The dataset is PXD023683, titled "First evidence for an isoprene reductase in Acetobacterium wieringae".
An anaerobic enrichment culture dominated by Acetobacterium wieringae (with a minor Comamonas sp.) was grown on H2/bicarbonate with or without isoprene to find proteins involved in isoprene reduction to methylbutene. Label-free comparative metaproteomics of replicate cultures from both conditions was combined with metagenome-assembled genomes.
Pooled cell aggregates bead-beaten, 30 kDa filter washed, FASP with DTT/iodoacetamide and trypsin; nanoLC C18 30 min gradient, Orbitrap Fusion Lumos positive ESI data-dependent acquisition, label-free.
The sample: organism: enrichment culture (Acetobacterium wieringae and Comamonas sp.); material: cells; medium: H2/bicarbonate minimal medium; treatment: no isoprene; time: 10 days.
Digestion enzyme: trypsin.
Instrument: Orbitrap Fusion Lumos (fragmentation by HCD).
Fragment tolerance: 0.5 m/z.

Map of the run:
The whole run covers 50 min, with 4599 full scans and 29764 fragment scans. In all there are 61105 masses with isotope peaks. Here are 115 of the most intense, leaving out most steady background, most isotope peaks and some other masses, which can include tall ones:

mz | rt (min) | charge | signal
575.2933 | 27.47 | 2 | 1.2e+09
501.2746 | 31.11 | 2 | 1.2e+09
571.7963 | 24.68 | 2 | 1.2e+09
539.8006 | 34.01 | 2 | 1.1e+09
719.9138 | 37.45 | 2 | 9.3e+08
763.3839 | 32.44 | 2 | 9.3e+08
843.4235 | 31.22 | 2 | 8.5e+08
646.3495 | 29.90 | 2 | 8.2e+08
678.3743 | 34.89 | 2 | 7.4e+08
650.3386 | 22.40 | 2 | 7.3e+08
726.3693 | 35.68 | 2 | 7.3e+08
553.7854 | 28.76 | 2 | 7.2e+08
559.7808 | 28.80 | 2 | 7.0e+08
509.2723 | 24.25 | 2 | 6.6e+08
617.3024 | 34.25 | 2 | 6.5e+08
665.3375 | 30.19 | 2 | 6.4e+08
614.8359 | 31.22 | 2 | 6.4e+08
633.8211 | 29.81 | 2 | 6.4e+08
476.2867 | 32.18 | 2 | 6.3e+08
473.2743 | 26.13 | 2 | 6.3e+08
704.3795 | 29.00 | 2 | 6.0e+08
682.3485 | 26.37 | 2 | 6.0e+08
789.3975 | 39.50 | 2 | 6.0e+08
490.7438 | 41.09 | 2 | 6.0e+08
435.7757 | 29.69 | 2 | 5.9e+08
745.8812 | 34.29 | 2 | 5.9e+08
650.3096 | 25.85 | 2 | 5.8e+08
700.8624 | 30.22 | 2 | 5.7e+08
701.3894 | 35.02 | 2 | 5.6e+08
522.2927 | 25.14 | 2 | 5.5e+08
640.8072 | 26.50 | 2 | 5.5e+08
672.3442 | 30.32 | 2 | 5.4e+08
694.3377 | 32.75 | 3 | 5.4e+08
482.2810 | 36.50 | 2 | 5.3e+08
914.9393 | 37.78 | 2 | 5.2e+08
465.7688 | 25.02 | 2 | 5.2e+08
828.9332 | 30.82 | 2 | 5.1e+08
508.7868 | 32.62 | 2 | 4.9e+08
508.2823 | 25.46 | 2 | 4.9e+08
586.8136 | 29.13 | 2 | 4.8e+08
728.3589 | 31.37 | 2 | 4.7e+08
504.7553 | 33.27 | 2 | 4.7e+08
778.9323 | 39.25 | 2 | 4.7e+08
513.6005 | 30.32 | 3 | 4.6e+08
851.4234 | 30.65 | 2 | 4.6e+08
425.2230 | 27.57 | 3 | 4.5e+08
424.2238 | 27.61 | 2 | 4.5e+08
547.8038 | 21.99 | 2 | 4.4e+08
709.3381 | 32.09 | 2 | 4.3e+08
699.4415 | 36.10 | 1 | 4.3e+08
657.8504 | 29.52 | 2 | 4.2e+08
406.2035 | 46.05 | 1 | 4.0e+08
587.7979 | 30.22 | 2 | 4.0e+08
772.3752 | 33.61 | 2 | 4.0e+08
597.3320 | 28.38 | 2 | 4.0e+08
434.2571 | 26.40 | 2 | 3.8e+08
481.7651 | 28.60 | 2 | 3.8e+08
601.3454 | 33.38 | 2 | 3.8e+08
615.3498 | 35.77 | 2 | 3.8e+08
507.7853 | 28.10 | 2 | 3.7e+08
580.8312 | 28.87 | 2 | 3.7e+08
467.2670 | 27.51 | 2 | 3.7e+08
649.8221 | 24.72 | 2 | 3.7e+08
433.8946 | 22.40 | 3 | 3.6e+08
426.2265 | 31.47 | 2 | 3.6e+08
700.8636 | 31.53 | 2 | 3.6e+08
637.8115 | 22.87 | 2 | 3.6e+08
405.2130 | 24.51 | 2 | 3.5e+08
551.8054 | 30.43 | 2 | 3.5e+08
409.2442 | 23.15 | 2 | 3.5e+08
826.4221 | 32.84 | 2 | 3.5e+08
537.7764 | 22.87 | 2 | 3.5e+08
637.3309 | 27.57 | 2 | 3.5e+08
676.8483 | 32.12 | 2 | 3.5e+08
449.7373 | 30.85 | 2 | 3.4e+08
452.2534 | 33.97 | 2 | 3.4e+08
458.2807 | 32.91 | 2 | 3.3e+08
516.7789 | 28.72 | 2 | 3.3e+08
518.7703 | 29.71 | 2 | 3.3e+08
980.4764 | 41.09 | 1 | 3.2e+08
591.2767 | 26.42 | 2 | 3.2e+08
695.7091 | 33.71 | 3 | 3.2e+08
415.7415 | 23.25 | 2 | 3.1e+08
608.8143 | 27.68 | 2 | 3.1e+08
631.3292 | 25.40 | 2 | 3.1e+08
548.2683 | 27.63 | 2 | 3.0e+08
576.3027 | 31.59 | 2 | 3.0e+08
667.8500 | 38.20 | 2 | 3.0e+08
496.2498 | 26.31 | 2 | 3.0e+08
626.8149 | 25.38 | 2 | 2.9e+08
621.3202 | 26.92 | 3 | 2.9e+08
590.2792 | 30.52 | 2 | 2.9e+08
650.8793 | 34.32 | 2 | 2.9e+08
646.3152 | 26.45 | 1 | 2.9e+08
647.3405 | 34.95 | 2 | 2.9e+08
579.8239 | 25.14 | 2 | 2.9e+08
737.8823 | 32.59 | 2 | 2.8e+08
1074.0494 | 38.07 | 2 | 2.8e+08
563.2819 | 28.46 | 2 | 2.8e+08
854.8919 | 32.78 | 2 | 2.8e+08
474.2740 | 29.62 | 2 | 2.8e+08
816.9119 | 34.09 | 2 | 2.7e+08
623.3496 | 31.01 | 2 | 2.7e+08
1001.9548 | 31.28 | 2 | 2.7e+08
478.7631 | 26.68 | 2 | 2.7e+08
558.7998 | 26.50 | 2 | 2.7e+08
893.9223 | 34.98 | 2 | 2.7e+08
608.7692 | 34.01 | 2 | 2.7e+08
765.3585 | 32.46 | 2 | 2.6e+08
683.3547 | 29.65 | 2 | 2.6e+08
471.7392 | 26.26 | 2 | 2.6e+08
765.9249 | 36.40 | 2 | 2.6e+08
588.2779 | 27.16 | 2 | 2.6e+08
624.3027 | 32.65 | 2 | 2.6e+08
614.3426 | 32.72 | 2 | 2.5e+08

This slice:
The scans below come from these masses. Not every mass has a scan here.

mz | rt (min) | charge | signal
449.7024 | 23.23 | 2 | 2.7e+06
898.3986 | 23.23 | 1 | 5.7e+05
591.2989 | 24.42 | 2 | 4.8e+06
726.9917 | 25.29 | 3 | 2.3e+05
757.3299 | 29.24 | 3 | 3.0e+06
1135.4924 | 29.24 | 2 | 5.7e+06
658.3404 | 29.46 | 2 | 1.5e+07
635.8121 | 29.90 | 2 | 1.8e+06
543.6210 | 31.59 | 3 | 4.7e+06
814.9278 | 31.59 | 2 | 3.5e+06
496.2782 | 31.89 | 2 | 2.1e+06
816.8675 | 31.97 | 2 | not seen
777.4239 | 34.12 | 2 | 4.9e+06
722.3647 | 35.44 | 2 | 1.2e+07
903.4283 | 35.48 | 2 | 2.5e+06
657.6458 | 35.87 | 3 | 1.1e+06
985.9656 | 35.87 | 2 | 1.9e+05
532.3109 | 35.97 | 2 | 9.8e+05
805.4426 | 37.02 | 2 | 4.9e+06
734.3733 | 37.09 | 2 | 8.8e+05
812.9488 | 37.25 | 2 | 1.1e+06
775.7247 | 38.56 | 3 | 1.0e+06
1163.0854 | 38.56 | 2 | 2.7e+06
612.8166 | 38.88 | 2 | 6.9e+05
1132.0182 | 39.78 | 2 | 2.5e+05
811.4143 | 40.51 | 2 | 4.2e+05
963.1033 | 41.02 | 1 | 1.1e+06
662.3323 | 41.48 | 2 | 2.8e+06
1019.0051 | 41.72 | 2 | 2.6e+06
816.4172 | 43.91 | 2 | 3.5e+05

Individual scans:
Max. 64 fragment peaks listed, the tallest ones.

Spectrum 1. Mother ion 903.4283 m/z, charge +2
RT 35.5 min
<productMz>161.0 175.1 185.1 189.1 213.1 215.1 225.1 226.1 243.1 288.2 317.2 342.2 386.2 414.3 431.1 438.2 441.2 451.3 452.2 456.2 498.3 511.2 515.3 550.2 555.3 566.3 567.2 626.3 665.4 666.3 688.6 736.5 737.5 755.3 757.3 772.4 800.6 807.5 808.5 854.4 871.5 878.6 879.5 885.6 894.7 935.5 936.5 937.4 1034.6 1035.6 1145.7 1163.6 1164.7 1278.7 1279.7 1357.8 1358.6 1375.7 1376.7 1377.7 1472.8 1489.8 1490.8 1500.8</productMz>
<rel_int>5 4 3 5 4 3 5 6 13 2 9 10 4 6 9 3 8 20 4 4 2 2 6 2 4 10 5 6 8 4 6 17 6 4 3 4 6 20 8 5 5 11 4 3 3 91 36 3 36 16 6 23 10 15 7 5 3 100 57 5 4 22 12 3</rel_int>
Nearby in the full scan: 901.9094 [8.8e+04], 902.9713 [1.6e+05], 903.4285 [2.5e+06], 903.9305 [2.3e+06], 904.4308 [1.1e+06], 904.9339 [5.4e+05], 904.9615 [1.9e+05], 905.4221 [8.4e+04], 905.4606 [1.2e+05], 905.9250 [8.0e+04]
Candidate: GMQNPDEVGAAAVDYLR
Match confidence: confident
Peak annotations:
175.1 y1+ +R
288.2 y2+ +L
451.3 y3+ +Y
566.3 y4+ +D
665.4 y5+ +V
736.5 y6+ +A
807.5 y7+ +A
878.6 y8+ +A
935.5 y9+ +G
1034.6 y10+ +V
1163.6 y11+ +E
1278.7 y12+ +D
1375.7 y13+ +P
688.6 y13++
1489.8 y14+ +N
189.1 b2+ +GM
317.2 b3+ +Q
431.1 b4+ +N
772.4 b7+ +PDE
871.5 b8+ +V
1145.7 y11-H2O+
1357.8 y13-H2O+
1472.8 y14-NH3+
414.3 b4-NH3+
511.2 b5-NH3+
626.3 b6-NH3+
755.3 b7-NH3+
854.4 b8-NH3+
1500.8 b15-H2O+
161.0 a2+
452.2 y3+ 13C
567.2 y4+ 13C
666.3 y5+ 13C
737.5 y6+ 13C
808.5 y7+ 13C
879.5 y8+ 13C
936.5 y9+ 13C
1035.6 y10+ 13C
1164.7 y11+ 13C
1279.7 y12+ 13C
1376.7 y13+ 13C
1490.8 y14+ 13C

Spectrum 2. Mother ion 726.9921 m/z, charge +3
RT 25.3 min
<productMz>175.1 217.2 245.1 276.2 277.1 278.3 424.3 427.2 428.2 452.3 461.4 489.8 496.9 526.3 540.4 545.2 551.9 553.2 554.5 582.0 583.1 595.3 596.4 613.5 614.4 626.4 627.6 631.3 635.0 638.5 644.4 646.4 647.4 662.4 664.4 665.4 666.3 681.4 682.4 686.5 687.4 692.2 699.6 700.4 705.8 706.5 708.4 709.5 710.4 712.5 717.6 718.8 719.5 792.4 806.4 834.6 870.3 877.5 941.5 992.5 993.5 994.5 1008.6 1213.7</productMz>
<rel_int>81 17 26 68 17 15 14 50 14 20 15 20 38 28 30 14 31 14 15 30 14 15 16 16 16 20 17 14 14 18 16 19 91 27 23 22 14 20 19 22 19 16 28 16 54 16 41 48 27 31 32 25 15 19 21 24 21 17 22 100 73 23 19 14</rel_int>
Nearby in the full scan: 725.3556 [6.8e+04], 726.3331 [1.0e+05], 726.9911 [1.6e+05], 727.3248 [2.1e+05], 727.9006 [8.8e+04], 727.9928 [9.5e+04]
Candidate: YRETNKEGEMAGGPM(+15.99)YAMK
Match confidence: probable
Lower-ranked matches: YRETNKEGEMAGGPMYAM(+15.99)K (unlikely)
Localization is not certain.
Peak annotations (best match):
175.1 y3++ +AMK
870.3 y8+
941.5 y9+ +A
664.4 b5+
792.4 b6+ +K
461.4 b7++ +E
489.8 b8++ +G
554.5 b9++ +E
712.5 b13++
834.6 b15++ +PM(+15.99)
646.4 b5-H2O+ or b11-H2O++

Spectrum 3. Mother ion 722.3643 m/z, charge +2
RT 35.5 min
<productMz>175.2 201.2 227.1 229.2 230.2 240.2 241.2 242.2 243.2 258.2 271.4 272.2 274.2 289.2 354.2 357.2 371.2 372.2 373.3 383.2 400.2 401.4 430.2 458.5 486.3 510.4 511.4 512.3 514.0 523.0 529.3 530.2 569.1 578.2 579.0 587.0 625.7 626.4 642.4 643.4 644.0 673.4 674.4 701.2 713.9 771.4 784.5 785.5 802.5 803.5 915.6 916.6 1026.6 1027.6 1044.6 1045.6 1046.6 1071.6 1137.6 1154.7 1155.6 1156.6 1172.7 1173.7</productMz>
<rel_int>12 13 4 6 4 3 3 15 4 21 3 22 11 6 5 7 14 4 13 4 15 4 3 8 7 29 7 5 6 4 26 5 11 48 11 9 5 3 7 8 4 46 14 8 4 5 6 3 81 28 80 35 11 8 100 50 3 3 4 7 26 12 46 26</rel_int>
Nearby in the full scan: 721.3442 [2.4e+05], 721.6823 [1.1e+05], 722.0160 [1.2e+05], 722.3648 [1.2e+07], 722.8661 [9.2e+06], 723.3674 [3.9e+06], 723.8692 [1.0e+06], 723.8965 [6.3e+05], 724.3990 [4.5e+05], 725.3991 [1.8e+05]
Candidate: (+43.01)-DIQEIEYHVVR
Match confidence: possible
Peak annotations:
175.2 y1+ +R
274.2 y2+ +V
373.3 y3+ +V
510.4 y4+ +H
673.4 y5+ +Y
802.5 y6+ +E
915.6 y7+ +I
458.5 y7++
1044.6 y8+ +E
523.0 y8++
1172.7 y9+ +Q
587.0 y9++
643.4 y10++ +I
272.2 b2+ +(+43.01)-DI
400.2 b3+ +Q
529.3 b4+ +E
642.4 b5+ +I
771.4 b6+ +E
1071.6 b8+ +YH
784.5 y6-H2O+
1026.6 y8-H2O+
1154.7 y9-H2O+
1155.6 y9-NH3+
383.2 b3-NH3+
401.4 b3+ 13C
530.2 b4+ 13C
674.4 y5+ 13C
803.5 y6+ 13C
916.6 y7+ 13C
1045.6 y8+ 13C
1156.6 y9-NH3+ 13C
1173.7 y9+ 13C

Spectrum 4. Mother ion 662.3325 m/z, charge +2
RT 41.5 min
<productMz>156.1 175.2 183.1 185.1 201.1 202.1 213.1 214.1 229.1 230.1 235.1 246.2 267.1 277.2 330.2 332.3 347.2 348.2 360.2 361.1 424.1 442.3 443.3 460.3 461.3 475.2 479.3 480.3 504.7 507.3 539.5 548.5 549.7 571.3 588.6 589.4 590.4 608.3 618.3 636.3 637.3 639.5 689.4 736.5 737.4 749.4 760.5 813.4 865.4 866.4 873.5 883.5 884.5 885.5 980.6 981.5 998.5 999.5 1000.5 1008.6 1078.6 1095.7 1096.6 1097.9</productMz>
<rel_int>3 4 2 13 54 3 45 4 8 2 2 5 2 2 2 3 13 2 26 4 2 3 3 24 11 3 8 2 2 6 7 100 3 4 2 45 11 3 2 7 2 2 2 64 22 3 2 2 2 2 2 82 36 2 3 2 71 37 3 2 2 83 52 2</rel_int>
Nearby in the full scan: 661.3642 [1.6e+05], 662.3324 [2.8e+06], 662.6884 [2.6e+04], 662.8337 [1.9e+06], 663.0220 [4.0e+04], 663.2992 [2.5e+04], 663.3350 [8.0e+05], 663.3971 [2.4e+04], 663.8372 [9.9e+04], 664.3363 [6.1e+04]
Candidate: DIPDFFEITAR
Match confidence: confident
Peak annotations:
175.2 y1+ +R
246.2 y2+ +A
347.2 y3+ +T
460.3 y4+ +I
589.4 y5+ +E
736.5 y6+ +F
883.5 y7+ +F
998.5 y8+ +D
1095.7 y9+ +P
548.5 y9++
229.1 b2+ +DI
980.6 y8-H2O+
201.1 a2+
590.4 y5+ 13C
737.4 y6+ 13C
884.5 y7+ 13C
999.5 y8+ 13C
1096.6 y9+ 13C

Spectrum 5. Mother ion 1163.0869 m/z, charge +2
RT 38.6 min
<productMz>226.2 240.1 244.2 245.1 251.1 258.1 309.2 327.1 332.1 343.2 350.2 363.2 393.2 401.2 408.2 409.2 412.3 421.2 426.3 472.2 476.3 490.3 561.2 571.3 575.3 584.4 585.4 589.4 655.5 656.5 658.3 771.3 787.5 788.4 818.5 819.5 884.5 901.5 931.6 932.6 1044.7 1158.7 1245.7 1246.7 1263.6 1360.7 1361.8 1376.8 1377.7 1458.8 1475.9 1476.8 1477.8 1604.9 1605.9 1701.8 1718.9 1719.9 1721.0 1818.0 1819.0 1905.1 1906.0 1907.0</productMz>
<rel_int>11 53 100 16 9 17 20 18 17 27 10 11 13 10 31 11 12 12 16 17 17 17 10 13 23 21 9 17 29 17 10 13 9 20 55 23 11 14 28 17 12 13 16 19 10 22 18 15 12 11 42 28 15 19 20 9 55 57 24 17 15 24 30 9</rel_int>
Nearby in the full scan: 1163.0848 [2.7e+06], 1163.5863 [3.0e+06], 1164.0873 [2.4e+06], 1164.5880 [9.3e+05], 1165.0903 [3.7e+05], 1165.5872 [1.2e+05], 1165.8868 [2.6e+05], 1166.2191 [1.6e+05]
Candidate: ASVYSVNEDDSNLIYAQLVPK
Match confidence: confident
Peak annotations:
244.2 y2+ +PK
343.2 y3+ +V
584.4 y5+ +QL
655.5 y6+ +A
818.5 y7+ +Y
931.6 y8+ +I
1044.7 y9+ +L
1158.7 y10+ +N
1245.7 y11+ +S
1360.7 y12+ +D
1475.9 y13+ +D
1604.9 y14+ +E
1718.9 y15+ +N
1818.0 y16+ +V
1905.1 y17+ +S
258.1 b3+ +ASV
421.2 b4+ +Y
226.2 y2-H2O+
1458.8 y13-NH3+
240.1 b3-H2O+
490.3 b5-H2O+
589.4 b6-H2O+
1263.6 b12-H2O+
393.2 a4+
585.4 y5+ 13C
819.5 y7+ 13C
932.6 y8+ 13C
1361.8 y12+ 13C
1476.8 y13+ 13C
1605.9 y14+ 13C
1719.9 y15+ 13C
1819.0 y16+ 13C
1906.0 y17+ 13C

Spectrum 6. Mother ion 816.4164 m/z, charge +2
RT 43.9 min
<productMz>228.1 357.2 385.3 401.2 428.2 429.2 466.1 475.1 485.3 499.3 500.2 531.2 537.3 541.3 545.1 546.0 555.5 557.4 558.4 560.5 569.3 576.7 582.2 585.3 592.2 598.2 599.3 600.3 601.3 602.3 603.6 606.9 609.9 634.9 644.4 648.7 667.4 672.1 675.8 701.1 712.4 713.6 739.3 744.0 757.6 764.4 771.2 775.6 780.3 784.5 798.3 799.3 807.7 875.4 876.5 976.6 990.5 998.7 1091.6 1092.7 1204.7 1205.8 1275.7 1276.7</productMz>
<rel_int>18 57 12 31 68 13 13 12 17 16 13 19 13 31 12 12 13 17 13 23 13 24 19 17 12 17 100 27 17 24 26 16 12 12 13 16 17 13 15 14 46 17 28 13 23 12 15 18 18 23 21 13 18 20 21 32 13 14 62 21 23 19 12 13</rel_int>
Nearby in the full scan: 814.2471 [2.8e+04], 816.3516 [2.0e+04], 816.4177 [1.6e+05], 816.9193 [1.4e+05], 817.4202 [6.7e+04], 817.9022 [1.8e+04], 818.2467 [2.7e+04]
Candidate: (+43.01)-LAEALDTYIPTPER
Match confidence: probable
Peak annotations:
401.2 y3+ +PER
599.3 y5+ +PT
712.4 y6+ +I
875.4 y7+ +Y
976.6 y8+ +T
1091.6 y9+ +D
1204.7 y10+ +L
1275.7 y11+ +A
228.1 b2+ +(+43.01)-LA
357.2 b3+ +E
428.2 b4+ +A
541.3 b5+ +L
739.3 b7-H2O+
807.7 precursor-H2O++
429.2 b4+ 13C
600.3 y5+ 13C
1092.7 y9+ 13C
1205.8 y10+ 13C

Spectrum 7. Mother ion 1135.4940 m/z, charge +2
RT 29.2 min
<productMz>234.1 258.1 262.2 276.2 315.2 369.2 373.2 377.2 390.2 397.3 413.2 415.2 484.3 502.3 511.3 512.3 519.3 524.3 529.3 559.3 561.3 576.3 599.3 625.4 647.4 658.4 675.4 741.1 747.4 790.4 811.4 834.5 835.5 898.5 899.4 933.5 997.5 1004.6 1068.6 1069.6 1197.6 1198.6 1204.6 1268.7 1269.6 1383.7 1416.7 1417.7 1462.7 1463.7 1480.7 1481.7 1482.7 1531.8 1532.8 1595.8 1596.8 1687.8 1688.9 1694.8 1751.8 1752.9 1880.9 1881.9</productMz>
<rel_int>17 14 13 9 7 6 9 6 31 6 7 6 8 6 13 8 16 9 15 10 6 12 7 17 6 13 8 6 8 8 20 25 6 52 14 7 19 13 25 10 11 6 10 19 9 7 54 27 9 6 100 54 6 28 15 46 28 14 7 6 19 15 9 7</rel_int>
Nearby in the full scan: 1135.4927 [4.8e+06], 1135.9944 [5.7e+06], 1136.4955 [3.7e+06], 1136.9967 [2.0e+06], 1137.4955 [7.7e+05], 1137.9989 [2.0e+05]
Candidate: NFQEGVDPDAEAVSGETM(+15.99)TEK
Match confidence: confident
Peak annotations:
276.2 y2+ +EK
377.2 y3+ +T
524.3 y4+ +M(+15.99)
625.4 y5+ +T
811.4 y7+ +GE
898.5 y8+ +S
997.5 y9+ +V
1068.6 y10+ +A
1197.6 y11+ +E
599.3 y11++
1268.7 y12+ +A
1383.7 y13+ +D
1480.7 y14+ +P
741.1 y14++
1595.8 y15+ +D
1694.8 y16+ +V
1751.8 y17+ +G
1880.9 y18+ +E
262.2 b2+ +NF
390.2 b3+ +Q
519.3 b4+ +E
576.3 b5+ +G
675.4 b6+ +V
790.4 b7+ +D
258.1 y2-H2O+
1462.7 y14-H2O+
373.2 b3-NH3+
502.3 b4-NH3+
559.3 b5-NH3+
658.4 b6-NH3+
234.1 a2+
647.4 a6+
899.4 y8+ 13C
1069.6 y10+ 13C
1198.6 y11+ 13C
1269.6 y12+ 13C
1481.7 y14+ 13C
1596.8 y15+ 13C
1752.9 y17+ 13C
1881.9 y18+ 13C

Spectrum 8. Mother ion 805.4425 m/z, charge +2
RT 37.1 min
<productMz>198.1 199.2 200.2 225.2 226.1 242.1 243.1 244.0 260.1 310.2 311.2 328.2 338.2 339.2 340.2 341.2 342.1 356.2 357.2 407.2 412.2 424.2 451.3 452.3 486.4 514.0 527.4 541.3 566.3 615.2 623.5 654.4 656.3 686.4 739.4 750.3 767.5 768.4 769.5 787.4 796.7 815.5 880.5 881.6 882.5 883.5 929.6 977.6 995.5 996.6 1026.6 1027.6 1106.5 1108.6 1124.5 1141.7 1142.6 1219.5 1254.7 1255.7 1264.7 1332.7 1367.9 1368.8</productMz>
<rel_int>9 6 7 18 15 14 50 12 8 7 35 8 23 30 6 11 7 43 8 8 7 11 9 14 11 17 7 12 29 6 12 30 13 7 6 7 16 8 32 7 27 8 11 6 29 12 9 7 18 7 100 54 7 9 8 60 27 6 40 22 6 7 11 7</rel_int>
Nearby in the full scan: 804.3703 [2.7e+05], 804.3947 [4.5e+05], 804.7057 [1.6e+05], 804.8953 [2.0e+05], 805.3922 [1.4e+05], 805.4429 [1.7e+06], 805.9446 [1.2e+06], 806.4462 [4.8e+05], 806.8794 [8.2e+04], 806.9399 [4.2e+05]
Candidate: QNIIDPNEAELIIK
Match confidence: confident
Peak annotations:
260.1 y2+ +IK
486.4 y4+ +LI
686.4 y6+ +AE
815.5 y7+ +E
929.6 y8+ +N
1026.6 y9+ +P
514.0 y9++
1141.7 y10+ +D
1254.7 y11+ +I
1367.9 y12+ +I
243.1 b2+ +QN
356.2 b3+ +I
995.5 b9+
1124.5 b10+ +E
242.1 y2-H2O+
225.2 b2-H2O+
338.2 b3-H2O+
339.2 b3-NH3+
451.3 b4-H2O+
452.3 b4-NH3+
566.3 b5-H2O+
1106.5 b10-H2O+
1219.5 b11-H2O+
1332.7 b12-H2O+
328.2 a3+
767.5 a7+
796.7 precursor-H2O++
357.2 b3+ 13C
996.6 b9+ 13C
1027.6 y9+ 13C
1142.6 y10+ 13C
1255.7 y11+ 13C
1368.8 y12+ 13C

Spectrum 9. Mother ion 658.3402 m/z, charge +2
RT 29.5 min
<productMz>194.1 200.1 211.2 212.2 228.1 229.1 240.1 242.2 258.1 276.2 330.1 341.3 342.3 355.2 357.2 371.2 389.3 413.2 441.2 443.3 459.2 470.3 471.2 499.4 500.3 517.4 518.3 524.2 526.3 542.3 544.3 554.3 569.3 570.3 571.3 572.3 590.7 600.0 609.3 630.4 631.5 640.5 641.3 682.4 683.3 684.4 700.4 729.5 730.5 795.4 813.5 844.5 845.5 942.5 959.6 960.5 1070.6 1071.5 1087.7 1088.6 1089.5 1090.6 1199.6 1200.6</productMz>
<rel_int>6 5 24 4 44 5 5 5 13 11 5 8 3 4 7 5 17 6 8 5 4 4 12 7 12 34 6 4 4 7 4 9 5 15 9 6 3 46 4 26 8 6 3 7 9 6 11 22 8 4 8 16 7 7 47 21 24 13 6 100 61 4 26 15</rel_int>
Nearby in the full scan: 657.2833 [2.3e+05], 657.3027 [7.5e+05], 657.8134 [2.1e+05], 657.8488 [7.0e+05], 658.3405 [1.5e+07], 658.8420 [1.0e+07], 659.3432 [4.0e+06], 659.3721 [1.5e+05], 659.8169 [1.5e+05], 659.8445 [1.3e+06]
Candidate: VQEN(+0.98)DVIQIEK
Match confidence: probable
Peak annotations:
276.2 y2+ +EK
389.3 y3+ +I
517.4 y4+ +Q
630.4 y5+ +I
729.5 y6+ +V
844.5 y7+ +D
959.6 y8+ +N(+0.98)
1088.6 y9+ +E
228.1 b2+ +VQ
357.2 b3+ +E
258.1 y2-H2O+
371.2 y3-H2O+
499.4 y4-H2O+
500.3 y4-NH3+
942.5 y8-NH3+
1070.6 y9-H2O+
1199.6 y10-NH3+
600.0 y10-H2O++
211.2 b2-NH3+
569.3 b5-H2O+
570.3 b5-NH3+
200.1 a2+
518.3 y4+ 13C
631.5 y5+ 13C
730.5 y6+ 13C
845.5 y7+ 13C
960.5 y8+ 13C
1089.5 y9+ 13C
1200.6 y10-NH3+ 13C

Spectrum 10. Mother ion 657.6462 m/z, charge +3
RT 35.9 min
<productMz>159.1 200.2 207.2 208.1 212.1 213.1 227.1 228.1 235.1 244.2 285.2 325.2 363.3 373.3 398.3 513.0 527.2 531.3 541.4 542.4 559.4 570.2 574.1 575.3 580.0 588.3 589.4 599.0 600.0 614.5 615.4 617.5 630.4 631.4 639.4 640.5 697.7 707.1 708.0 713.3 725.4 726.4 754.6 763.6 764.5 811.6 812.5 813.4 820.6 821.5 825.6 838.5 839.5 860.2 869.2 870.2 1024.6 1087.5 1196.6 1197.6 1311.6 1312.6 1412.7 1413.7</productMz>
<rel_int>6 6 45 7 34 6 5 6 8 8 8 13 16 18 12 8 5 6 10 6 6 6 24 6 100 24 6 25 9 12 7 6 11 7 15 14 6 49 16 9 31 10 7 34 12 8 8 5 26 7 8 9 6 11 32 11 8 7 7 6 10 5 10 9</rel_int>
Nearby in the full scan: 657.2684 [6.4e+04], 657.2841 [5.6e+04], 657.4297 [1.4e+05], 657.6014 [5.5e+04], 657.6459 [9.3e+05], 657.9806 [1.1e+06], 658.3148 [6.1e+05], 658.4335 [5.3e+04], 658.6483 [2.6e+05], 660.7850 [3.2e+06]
Candidate: SFPNLTDGDWLHGGTPEK
Match confidence: confident
Peak annotations:
373.3 y3+ +PEK
531.3 y5+ +GT
588.3 y6+ +G
725.4 y7+ +H
363.3 y7++
838.5 y8+ +L
1024.6 y9+ +W
513.0 y9++
1196.6 y11+ +GD
599.0 y11++
1311.6 y12+ +D
1412.7 y13+ +T
707.1 y13++
763.6 y14++ +L
820.6 y15++ +N
869.2 y16++ +P
580.0 y16+++
235.1 b2+ +SF
559.4 b5+ +PNL
754.6 y14-H2O++
811.6 y15-H2O++
860.2 y16-H2O++
207.2 a2+
541.4 b5-H2O+ or y15-H2O+++
159.1 immonium W
589.4 y6+ 13C
726.4 y7+ 13C
1197.6 y11+ 13C
1312.6 y12+ 13C
1413.7 y13+ 13C

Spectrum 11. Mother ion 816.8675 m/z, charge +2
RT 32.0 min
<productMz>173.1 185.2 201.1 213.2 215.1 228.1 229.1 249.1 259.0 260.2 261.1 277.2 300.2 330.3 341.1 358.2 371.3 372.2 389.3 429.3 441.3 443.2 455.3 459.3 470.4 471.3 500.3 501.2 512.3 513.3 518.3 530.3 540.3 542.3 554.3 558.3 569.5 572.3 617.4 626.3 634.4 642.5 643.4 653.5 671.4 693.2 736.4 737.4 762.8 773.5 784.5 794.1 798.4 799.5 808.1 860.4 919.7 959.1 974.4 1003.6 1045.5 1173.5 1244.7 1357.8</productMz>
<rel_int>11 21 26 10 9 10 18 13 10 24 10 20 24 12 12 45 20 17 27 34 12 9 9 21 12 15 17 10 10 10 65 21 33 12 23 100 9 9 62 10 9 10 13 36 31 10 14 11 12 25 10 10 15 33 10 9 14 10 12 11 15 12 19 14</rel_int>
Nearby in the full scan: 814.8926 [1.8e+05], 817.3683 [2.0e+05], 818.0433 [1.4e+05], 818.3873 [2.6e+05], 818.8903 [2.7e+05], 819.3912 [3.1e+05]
Candidate: no peptide assigned

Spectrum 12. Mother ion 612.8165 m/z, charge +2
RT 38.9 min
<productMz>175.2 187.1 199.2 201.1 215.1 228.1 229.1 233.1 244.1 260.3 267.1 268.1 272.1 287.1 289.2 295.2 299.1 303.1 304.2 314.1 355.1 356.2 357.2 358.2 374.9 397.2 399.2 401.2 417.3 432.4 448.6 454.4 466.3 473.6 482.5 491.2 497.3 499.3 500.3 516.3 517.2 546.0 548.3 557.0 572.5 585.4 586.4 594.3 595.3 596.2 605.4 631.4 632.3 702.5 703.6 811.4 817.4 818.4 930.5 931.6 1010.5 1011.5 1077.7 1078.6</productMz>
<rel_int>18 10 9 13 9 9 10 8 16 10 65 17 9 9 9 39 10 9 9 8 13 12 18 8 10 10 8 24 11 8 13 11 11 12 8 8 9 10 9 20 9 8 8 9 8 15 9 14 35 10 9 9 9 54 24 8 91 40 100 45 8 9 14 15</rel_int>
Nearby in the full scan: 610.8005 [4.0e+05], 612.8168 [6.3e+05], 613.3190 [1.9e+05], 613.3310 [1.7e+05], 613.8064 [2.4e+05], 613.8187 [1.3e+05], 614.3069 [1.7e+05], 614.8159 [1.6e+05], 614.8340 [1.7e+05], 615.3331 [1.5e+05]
Candidate: FFLDADVLER
Match confidence: confident
Peak annotations:
175.2 y1+ +R
304.2 y2+ +E
417.3 y3+ +L
516.3 y4+ +V
631.4 y5+ +D
702.5 y6+ +A
817.4 y7+ +D
930.5 y8+ +L
1077.7 y9+ +F
295.2 b2+ +FF
594.3 b5+ +LDA
267.1 a2+
517.2 y4+ 13C
703.6 y6+ 13C
818.4 y7+ 13C
931.6 y8+ 13C

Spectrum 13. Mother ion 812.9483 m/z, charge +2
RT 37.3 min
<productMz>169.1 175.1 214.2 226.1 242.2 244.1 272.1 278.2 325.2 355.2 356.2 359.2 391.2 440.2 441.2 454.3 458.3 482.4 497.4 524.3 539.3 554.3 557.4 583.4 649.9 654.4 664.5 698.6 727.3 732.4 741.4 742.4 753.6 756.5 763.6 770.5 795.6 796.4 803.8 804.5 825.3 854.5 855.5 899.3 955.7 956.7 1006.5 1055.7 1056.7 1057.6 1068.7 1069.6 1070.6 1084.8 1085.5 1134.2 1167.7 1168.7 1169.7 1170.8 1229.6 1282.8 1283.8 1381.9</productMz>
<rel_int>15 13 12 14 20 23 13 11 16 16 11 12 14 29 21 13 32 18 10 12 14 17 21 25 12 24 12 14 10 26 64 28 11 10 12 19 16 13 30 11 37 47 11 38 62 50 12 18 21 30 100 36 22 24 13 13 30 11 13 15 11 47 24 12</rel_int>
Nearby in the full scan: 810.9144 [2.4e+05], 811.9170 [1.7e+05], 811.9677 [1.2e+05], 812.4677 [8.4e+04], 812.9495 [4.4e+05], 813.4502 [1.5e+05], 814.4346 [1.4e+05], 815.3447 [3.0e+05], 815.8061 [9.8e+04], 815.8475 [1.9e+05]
Candidate: ENVDVLTLSATPIPR
Match confidence: confident
Peak annotations:
175.1 y1+ +R
272.1 y2+ +P
482.4 y4+ +PI
583.4 y5+ +T
654.4 y6+ +A
741.4 y7+ +S
854.5 y8+ +L
955.7 y9+ +T
1068.7 y10+ +L
1167.7 y11+ +V
1282.8 y12+ +D
1381.9 y13+ +V
244.1 b2+ +EN
458.3 b4+ +VD
557.4 b5+ +V
226.1 b2-H2O+
325.2 b3-H2O+
440.2 b4-H2O+
539.3 b5-H2O+
803.8 precursor-H2O++
742.4 y7+ 13C
855.5 y8+ 13C
1069.6 y10+ 13C
1168.7 y11+ 13C
1283.8 y12+ 13C

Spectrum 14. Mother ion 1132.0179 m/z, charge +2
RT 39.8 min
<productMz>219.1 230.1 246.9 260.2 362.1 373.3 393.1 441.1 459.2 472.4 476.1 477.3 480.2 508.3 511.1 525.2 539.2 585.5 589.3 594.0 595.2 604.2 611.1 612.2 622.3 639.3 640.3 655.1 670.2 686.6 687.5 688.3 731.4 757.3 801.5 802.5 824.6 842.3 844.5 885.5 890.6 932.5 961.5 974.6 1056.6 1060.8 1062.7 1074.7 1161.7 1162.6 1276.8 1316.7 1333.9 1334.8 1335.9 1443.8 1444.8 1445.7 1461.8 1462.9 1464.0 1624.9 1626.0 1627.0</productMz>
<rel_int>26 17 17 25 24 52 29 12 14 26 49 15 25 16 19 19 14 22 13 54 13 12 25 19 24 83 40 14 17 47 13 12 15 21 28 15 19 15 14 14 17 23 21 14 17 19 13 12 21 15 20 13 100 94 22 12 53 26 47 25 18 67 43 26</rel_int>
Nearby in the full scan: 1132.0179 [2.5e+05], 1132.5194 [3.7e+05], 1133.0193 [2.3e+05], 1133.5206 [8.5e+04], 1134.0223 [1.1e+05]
Candidate: DMDNYYQGDTQMDTLVLLK
Match confidence: confident
Peak annotations:
260.2 y2+ +LK
373.3 y3+ +L
472.4 y4+ +V
585.5 y5+ +L
686.6 y6+ +T
801.5 y7+ +D
932.5 y8+ +M
1060.8 y9+ +Q
1161.7 y10+ +T
1276.8 y11+ +D
1333.9 y12+ +G
1461.8 y13+ +Q
731.4 y13++
1624.9 y14+ +Y
1074.7 y18++
362.1 b3+ +DMD
476.1 b4+ +N
639.3 b5+ +Y
1316.7 y12-NH3+
1443.8 y13-H2O+
1444.8 y13-NH3+
459.2 b4-NH3+
622.3 b5-NH3+
219.1 a2+
477.3 b4+ 13C
640.3 b5+ 13C
687.5 y6+ 13C
802.5 y7+ 13C
1162.6 y10+ 13C
1334.8 y12+ 13C
1445.7 y13-NH3+ 13C
1462.9 y13+ 13C
1626.0 y14+ 13C

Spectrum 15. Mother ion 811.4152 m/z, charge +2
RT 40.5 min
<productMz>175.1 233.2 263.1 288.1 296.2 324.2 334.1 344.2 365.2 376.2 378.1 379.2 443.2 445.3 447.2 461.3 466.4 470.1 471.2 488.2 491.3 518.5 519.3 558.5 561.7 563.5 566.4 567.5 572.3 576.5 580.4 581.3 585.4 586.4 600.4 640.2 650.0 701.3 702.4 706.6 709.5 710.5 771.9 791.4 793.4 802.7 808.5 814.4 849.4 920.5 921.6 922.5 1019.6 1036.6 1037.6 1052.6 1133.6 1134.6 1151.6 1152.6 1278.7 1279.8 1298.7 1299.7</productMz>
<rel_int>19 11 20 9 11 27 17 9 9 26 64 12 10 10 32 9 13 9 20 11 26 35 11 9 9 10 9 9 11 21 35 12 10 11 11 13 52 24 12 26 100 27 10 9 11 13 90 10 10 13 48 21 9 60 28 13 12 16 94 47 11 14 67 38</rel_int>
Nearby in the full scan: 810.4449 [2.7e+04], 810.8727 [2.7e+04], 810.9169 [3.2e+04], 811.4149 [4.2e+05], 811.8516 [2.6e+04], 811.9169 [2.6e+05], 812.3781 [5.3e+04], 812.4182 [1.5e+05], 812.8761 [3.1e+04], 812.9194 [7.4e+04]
Candidate: (-17.03)-QVIFDDLVENYKR
Match confidence: confident
Peak annotations:
175.1 y1+ +R
466.4 y3+ +YK
580.4 y4+ +N
709.5 y5+ +E
808.5 y6+ +V
921.6 y7+ +L
461.3 y7++
1036.6 y8+ +D
1151.6 y9+ +D
576.5 y9++
1298.7 y10+ +F
650.0 y10++
706.6 y11++ +I
324.2 b3+ +(-17.03)-QVI
471.2 b4+ +F
586.4 b5+ +D
701.3 b6+ +D
814.4 b7+ +L
791.4 y6-NH3+
1019.6 y8-NH3+
1133.6 y9-H2O+
1134.6 y9-NH3+
296.2 a3+
802.7 precursor-H2O++
581.3 y4+ 13C
702.4 b6+ 13C
710.5 y5+ 13C
922.5 y7+ 13C
1037.6 y8+ 13C
1152.6 y9+ 13C
1299.7 y10+ 13C

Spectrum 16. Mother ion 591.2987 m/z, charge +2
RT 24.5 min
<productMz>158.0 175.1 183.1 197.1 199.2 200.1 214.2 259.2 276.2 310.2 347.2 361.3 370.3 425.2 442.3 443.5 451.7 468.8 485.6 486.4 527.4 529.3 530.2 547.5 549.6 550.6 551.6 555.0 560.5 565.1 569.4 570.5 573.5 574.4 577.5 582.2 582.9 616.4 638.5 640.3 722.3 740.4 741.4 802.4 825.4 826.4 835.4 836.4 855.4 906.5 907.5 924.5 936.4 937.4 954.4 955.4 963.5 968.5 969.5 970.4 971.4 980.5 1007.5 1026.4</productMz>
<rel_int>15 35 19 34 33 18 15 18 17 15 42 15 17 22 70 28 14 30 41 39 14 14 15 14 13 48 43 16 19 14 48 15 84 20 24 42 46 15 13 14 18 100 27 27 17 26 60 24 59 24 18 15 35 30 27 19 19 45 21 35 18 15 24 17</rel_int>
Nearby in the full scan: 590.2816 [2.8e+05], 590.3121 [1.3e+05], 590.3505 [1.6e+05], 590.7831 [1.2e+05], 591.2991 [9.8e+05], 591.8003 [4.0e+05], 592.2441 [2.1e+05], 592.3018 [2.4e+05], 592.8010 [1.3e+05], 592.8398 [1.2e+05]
Candidate: GRLDYTEATR
Match confidence: confident
Peak annotations:
175.1 y1+ +R
276.2 y2+ +T
347.2 y3+ +A
577.5 y5+ +TE
740.4 y6+ +Y
855.4 y7+ +D
968.5 y8+ +L
214.2 b2+ +GR
442.3 b4+ +LD
835.4 b7+ +YTE
906.5 b8+ +A
1007.5 b9+ +T
259.2 y2-NH3+
197.1 b2-NH3+
310.2 b3-NH3+
425.2 b4-NH3+
582.2 precursor-H2O++
443.5 b4+ 13C
741.4 y6+ 13C
836.4 b7+ 13C
969.5 y8+ 13C

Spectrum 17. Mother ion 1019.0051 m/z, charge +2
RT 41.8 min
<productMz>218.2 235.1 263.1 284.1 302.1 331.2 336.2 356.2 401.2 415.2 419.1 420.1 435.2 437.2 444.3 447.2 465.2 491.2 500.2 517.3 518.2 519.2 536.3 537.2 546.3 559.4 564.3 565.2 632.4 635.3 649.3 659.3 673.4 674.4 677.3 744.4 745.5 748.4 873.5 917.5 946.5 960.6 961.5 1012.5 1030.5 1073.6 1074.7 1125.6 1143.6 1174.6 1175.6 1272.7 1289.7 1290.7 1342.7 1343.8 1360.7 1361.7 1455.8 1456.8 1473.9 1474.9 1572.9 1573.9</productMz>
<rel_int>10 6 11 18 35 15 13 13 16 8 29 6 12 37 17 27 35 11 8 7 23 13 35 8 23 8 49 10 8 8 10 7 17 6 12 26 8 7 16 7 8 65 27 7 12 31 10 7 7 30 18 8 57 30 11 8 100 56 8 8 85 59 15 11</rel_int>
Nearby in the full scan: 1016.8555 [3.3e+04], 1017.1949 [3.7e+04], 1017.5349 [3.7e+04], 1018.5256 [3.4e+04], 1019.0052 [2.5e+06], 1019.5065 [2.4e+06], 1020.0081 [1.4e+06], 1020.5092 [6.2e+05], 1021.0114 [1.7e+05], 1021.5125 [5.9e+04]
Candidate: EGDYVIADTISEANDLLAK
Match confidence: confident
Peak annotations:
218.2 y2+ +AK
331.2 y3+ +L
444.3 y4+ +L
559.4 y5+ +D
673.4 y6+ +N
744.4 y7+ +A
873.5 y8+ +E
960.6 y9+ +S
1073.6 y10+ +I
1174.6 y11+ +T
1289.7 y12+ +D
1360.7 y13+ +A
1473.9 y14+ +I
1572.9 y15+ +V
302.1 b3+ +EGD
465.2 b4+ +Y
564.3 b5+ +V
677.3 b6+ +I
748.4 b7+ +A
1272.7 y12-NH3+
1342.7 y13-H2O+
1455.8 y14-H2O+
1456.8 y14-NH3+
284.1 b3-H2O+
447.2 b4-H2O+
546.3 b5-H2O+
659.3 b6-H2O+
946.5 b9-H2O+
437.2 a4+
536.3 a5+
649.3 a6+
565.2 b5+ 13C
674.4 y6+ 13C
745.5 y7+ 13C
961.5 y9+ 13C
1074.7 y10+ 13C
1175.6 y11+ 13C
1290.7 y12+ 13C
1343.8 y13-H2O+ 13C
1361.7 y13+ 13C
1474.9 y14+ 13C
1573.9 y15+ 13C

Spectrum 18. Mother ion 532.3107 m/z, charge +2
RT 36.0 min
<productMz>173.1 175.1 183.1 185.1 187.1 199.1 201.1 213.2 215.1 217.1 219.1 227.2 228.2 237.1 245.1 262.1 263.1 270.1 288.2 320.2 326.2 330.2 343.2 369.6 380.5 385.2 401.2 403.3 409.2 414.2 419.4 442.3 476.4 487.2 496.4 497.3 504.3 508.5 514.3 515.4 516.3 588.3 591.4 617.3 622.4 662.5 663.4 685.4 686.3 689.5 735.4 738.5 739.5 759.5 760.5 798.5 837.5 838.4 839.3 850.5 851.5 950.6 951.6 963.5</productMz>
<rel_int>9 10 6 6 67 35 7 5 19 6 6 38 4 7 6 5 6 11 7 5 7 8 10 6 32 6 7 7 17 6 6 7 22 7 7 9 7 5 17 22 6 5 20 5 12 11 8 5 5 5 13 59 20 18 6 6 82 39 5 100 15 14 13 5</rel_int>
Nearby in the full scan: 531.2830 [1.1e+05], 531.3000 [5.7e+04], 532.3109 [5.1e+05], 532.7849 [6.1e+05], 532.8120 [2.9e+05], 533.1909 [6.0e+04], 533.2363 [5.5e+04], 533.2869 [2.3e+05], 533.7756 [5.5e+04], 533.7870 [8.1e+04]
Candidate: ILVFDSTLR
Match confidence: confident
Peak annotations:
175.1 y1+ +R
288.2 y2+ +L
476.4 y4+ +ST
591.4 y5+ +D
738.5 y6+ +F
837.5 y7+ +V
419.4 y7++
950.6 y8+ +L
227.2 b2+ +IL
326.2 b3+ +V
588.3 b5+ +FD
199.1 a2+
739.5 y6+ 13C
838.4 y7+ 13C

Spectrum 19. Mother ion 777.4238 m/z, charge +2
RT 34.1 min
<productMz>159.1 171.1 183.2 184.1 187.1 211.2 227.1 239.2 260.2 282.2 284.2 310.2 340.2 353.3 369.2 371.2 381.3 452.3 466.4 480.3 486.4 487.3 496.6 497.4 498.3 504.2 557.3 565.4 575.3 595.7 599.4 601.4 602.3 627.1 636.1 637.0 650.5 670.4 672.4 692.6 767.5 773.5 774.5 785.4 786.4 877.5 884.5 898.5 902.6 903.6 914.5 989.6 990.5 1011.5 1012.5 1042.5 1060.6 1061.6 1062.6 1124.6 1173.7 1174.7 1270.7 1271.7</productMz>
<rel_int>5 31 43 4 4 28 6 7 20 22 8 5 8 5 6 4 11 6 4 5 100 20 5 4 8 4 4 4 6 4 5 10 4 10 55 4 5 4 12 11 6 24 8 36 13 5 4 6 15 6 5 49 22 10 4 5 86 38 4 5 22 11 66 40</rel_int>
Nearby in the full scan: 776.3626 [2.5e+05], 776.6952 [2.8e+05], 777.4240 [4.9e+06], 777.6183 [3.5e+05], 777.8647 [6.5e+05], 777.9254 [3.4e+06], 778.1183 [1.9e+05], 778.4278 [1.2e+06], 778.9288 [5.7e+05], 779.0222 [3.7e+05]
Candidate: VALPIASETADPEIK
Match confidence: confident
Peak annotations:
260.2 y2+ +IK
486.4 y4+ +PE
601.4 y5+ +D
672.4 y6+ +A
773.5 y7+ +T
902.6 y8+ +E
989.6 y9+ +S
1060.6 y10+ +A
1173.7 y11+ +I
1270.7 y12+ +P
636.1 y12++
692.6 y13++ +L
171.1 b2+ +VA
284.2 b3+ +L
381.3 b4+ +P
565.4 b6+ +IA
371.2 y3-H2O+
884.5 y8-H2O+
1042.5 y10-H2O+
627.1 y12-H2O++
353.3 a4+
466.4 a5+
487.3 y4+ 13C
602.3 y5+ 13C
774.5 y7+ 13C
903.6 y8+ 13C
990.5 y9+ 13C
1061.6 y10+ 13C
1174.7 y11+ 13C
1271.7 y12+ 13C

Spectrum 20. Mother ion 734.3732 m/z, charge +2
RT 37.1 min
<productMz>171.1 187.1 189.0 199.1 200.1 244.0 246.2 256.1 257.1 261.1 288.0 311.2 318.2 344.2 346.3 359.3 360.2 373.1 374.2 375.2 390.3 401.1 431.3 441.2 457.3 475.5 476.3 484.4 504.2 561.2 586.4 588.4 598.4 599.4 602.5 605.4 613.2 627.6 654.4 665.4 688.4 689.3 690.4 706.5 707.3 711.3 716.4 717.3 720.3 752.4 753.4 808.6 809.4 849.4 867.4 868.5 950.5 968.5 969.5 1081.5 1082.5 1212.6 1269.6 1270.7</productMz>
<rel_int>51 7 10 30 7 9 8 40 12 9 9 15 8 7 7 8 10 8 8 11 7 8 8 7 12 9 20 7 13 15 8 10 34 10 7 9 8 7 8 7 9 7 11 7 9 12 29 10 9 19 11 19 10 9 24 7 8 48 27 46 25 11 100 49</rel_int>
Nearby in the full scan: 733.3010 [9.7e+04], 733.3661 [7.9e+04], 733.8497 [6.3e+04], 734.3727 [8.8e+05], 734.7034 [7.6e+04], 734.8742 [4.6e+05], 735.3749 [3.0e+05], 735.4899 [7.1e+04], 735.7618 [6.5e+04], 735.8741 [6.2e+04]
Candidate: VVGMLTDFETEVK
Match confidence: confident
Peak annotations:
246.2 y2+ +VK
375.2 y3+ +E
476.3 y4+ +T
605.4 y5+ +E
752.4 y6+ +F
867.4 y7+ +D
968.5 y8+ +T
1081.5 y9+ +L
1212.6 y10+ +M
1269.6 y11+ +G
199.1 b2+ +VV
256.1 b3+ +G
716.4 b7+
588.4 y5-NH3+
849.4 y7-H2O+
950.5 y8-H2O+
171.1 a2+
359.3 a4+
688.4 a7+
717.3 b7+ 13C
753.4 y6+ 13C
868.5 y7+ 13C
969.5 y8+ 13C
1082.5 y9+ 13C
1270.7 y11+ 13C

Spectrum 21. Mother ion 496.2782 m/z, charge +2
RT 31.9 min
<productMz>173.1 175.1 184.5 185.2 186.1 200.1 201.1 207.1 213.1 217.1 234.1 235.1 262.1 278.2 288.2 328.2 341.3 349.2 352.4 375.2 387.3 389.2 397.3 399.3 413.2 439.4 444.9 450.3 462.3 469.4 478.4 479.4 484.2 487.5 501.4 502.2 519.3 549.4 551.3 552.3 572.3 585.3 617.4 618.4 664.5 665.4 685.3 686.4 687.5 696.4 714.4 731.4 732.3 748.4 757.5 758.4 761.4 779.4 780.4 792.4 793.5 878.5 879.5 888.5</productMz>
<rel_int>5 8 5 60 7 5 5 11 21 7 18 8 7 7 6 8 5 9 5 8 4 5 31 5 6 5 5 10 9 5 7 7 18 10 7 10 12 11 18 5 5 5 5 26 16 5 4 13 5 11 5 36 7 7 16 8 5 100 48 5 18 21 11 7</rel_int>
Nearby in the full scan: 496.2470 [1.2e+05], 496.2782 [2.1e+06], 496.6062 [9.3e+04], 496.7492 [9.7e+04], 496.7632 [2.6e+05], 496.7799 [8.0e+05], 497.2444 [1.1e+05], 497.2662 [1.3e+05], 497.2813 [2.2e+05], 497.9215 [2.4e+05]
Candidate: LVDITTAMK
Match confidence: confident
Peak annotations:
278.2 y2+ +MK
349.2 y3+ +A
450.3 y4+ +T
551.3 y5+ +T
664.5 y6+ +I
779.4 y7+ +D
878.5 y8+ +V
213.1 b2+ +LV
328.2 b3+ +D
714.4 b7+
761.4 y7-H2O+
696.4 b7-H2O+
185.2 a2+
487.5 precursor-H2O++
552.3 y5+ 13C
665.4 y6+ 13C
780.4 y7+ 13C
879.5 y8+ 13C

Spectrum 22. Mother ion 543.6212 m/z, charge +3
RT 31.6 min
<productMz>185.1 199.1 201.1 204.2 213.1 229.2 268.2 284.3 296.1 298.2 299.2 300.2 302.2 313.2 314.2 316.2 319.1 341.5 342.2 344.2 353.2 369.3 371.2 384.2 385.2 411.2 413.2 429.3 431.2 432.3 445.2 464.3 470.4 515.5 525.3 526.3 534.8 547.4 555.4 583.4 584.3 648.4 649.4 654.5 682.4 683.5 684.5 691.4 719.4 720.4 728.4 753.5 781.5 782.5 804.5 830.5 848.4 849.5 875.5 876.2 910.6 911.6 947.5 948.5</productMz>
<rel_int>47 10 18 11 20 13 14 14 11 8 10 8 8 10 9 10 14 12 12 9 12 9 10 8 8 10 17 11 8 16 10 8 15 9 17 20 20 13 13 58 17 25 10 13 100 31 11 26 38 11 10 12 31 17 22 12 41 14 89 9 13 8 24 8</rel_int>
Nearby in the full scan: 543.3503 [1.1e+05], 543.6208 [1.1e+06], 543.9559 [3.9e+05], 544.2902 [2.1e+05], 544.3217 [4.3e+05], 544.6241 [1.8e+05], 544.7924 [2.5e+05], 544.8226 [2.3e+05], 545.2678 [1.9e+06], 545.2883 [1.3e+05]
Candidate: RPESLVVEATDLDGK
Match confidence: confident
Peak annotations:
204.2 y2+ +GK
319.1 y3+ +D
432.3 y4+ +L
547.4 y5+ +D
648.4 y6+ +T
719.4 y7+ +A
848.4 y8+ +E
947.5 y9+ +V
583.4 b5+
682.4 b6+ +V
781.5 b7+ +V
910.6 b8+ +E
302.2 y3-NH3+
555.4 a5+
654.5 a6+
584.3 b5+ 13C
649.4 y6+ 13C
683.5 b6+ 13C
720.4 y7+ 13C
782.5 b7+ 13C
849.5 y8+ 13C
911.6 b8+ 13C
948.5 y9+ 13C

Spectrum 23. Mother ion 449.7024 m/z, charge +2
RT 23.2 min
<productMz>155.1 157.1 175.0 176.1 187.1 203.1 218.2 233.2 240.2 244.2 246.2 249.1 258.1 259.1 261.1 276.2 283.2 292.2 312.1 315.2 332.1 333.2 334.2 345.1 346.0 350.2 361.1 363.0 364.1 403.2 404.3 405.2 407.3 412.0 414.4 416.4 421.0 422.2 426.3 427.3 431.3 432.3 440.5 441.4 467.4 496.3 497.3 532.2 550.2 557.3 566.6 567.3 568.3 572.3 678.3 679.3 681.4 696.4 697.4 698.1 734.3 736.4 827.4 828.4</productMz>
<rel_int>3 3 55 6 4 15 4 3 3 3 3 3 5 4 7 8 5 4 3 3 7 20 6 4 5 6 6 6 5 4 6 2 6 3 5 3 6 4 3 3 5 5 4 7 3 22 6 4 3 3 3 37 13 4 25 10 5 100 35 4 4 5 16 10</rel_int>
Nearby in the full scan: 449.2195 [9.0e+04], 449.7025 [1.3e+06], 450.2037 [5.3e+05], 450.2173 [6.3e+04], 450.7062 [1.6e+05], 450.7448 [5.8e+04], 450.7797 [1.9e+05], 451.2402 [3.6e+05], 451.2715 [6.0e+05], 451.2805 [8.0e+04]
Candidate: AMEAYGEK
Match confidence: confident
Peak annotations:
276.2 y2+ +EK
333.2 y3+ +G
496.3 y4+ +Y
567.3 y5+ +A
696.4 y6+ +E
827.4 y7+ +M
203.1 b2+ +AM
332.1 b3+ +E
403.2 b4+ +A
678.3 y6-H2O+
734.3 b7-H2O+
175.0 a2+
497.3 y4+ 13C
568.3 y5+ 13C
697.4 y6+ 13C
828.4 y7+ 13C

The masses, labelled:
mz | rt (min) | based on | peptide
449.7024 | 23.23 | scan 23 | AMEAYGEK
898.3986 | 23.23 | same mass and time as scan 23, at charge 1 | AMEAYGEK
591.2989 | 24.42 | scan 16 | GRLDYTEATR
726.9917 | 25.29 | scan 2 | YRETNKEGEMAGGPM(+15.99)YAMK (site uncertain)
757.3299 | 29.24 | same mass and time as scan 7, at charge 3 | NFQEGVDPDAEAVSGETM(+15.99)TEK
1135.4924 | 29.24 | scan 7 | NFQEGVDPDAEAVSGETM(+15.99)TEK
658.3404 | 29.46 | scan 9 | VQEN(+0.98)DVIQIEK
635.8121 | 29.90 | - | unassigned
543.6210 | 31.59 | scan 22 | RPESLVVEATDLDGK
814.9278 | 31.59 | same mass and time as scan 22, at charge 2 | RPESLVVEATDLDGK
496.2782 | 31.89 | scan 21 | LVDITTAMK
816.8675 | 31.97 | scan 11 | unassigned
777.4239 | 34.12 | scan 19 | VALPIASETADPEIK
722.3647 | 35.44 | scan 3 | (+43.01)-DIQEIEYHVVR (uncertain)
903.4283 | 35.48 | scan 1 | GMQNPDEVGAAAVDYLR
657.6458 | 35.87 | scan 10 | SFPNLTDGDWLHGGTPEK
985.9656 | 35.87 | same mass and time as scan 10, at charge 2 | SFPNLTDGDWLHGGTPEK
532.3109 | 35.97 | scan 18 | ILVFDSTLR
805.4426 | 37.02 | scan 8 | QNIIDPNEAELIIK
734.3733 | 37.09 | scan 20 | VVGMLTDFETEVK
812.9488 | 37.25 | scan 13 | ENVDVLTLSATPIPR
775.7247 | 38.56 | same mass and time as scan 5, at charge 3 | ASVYSVNEDDSNLIYAQLVPK
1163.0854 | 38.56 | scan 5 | ASVYSVNEDDSNLIYAQLVPK
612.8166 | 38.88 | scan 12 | FFLDADVLER
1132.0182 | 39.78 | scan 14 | DMDNYYQGDTQMDTLVLLK
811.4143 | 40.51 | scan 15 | (-17.03)-QVIFDDLVENYKR
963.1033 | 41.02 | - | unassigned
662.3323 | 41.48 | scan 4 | DIPDFFEITAR
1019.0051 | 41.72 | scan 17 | EGDYVIADTISEANDLLAK
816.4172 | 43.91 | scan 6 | (+43.01)-LAEALDTYIPTPER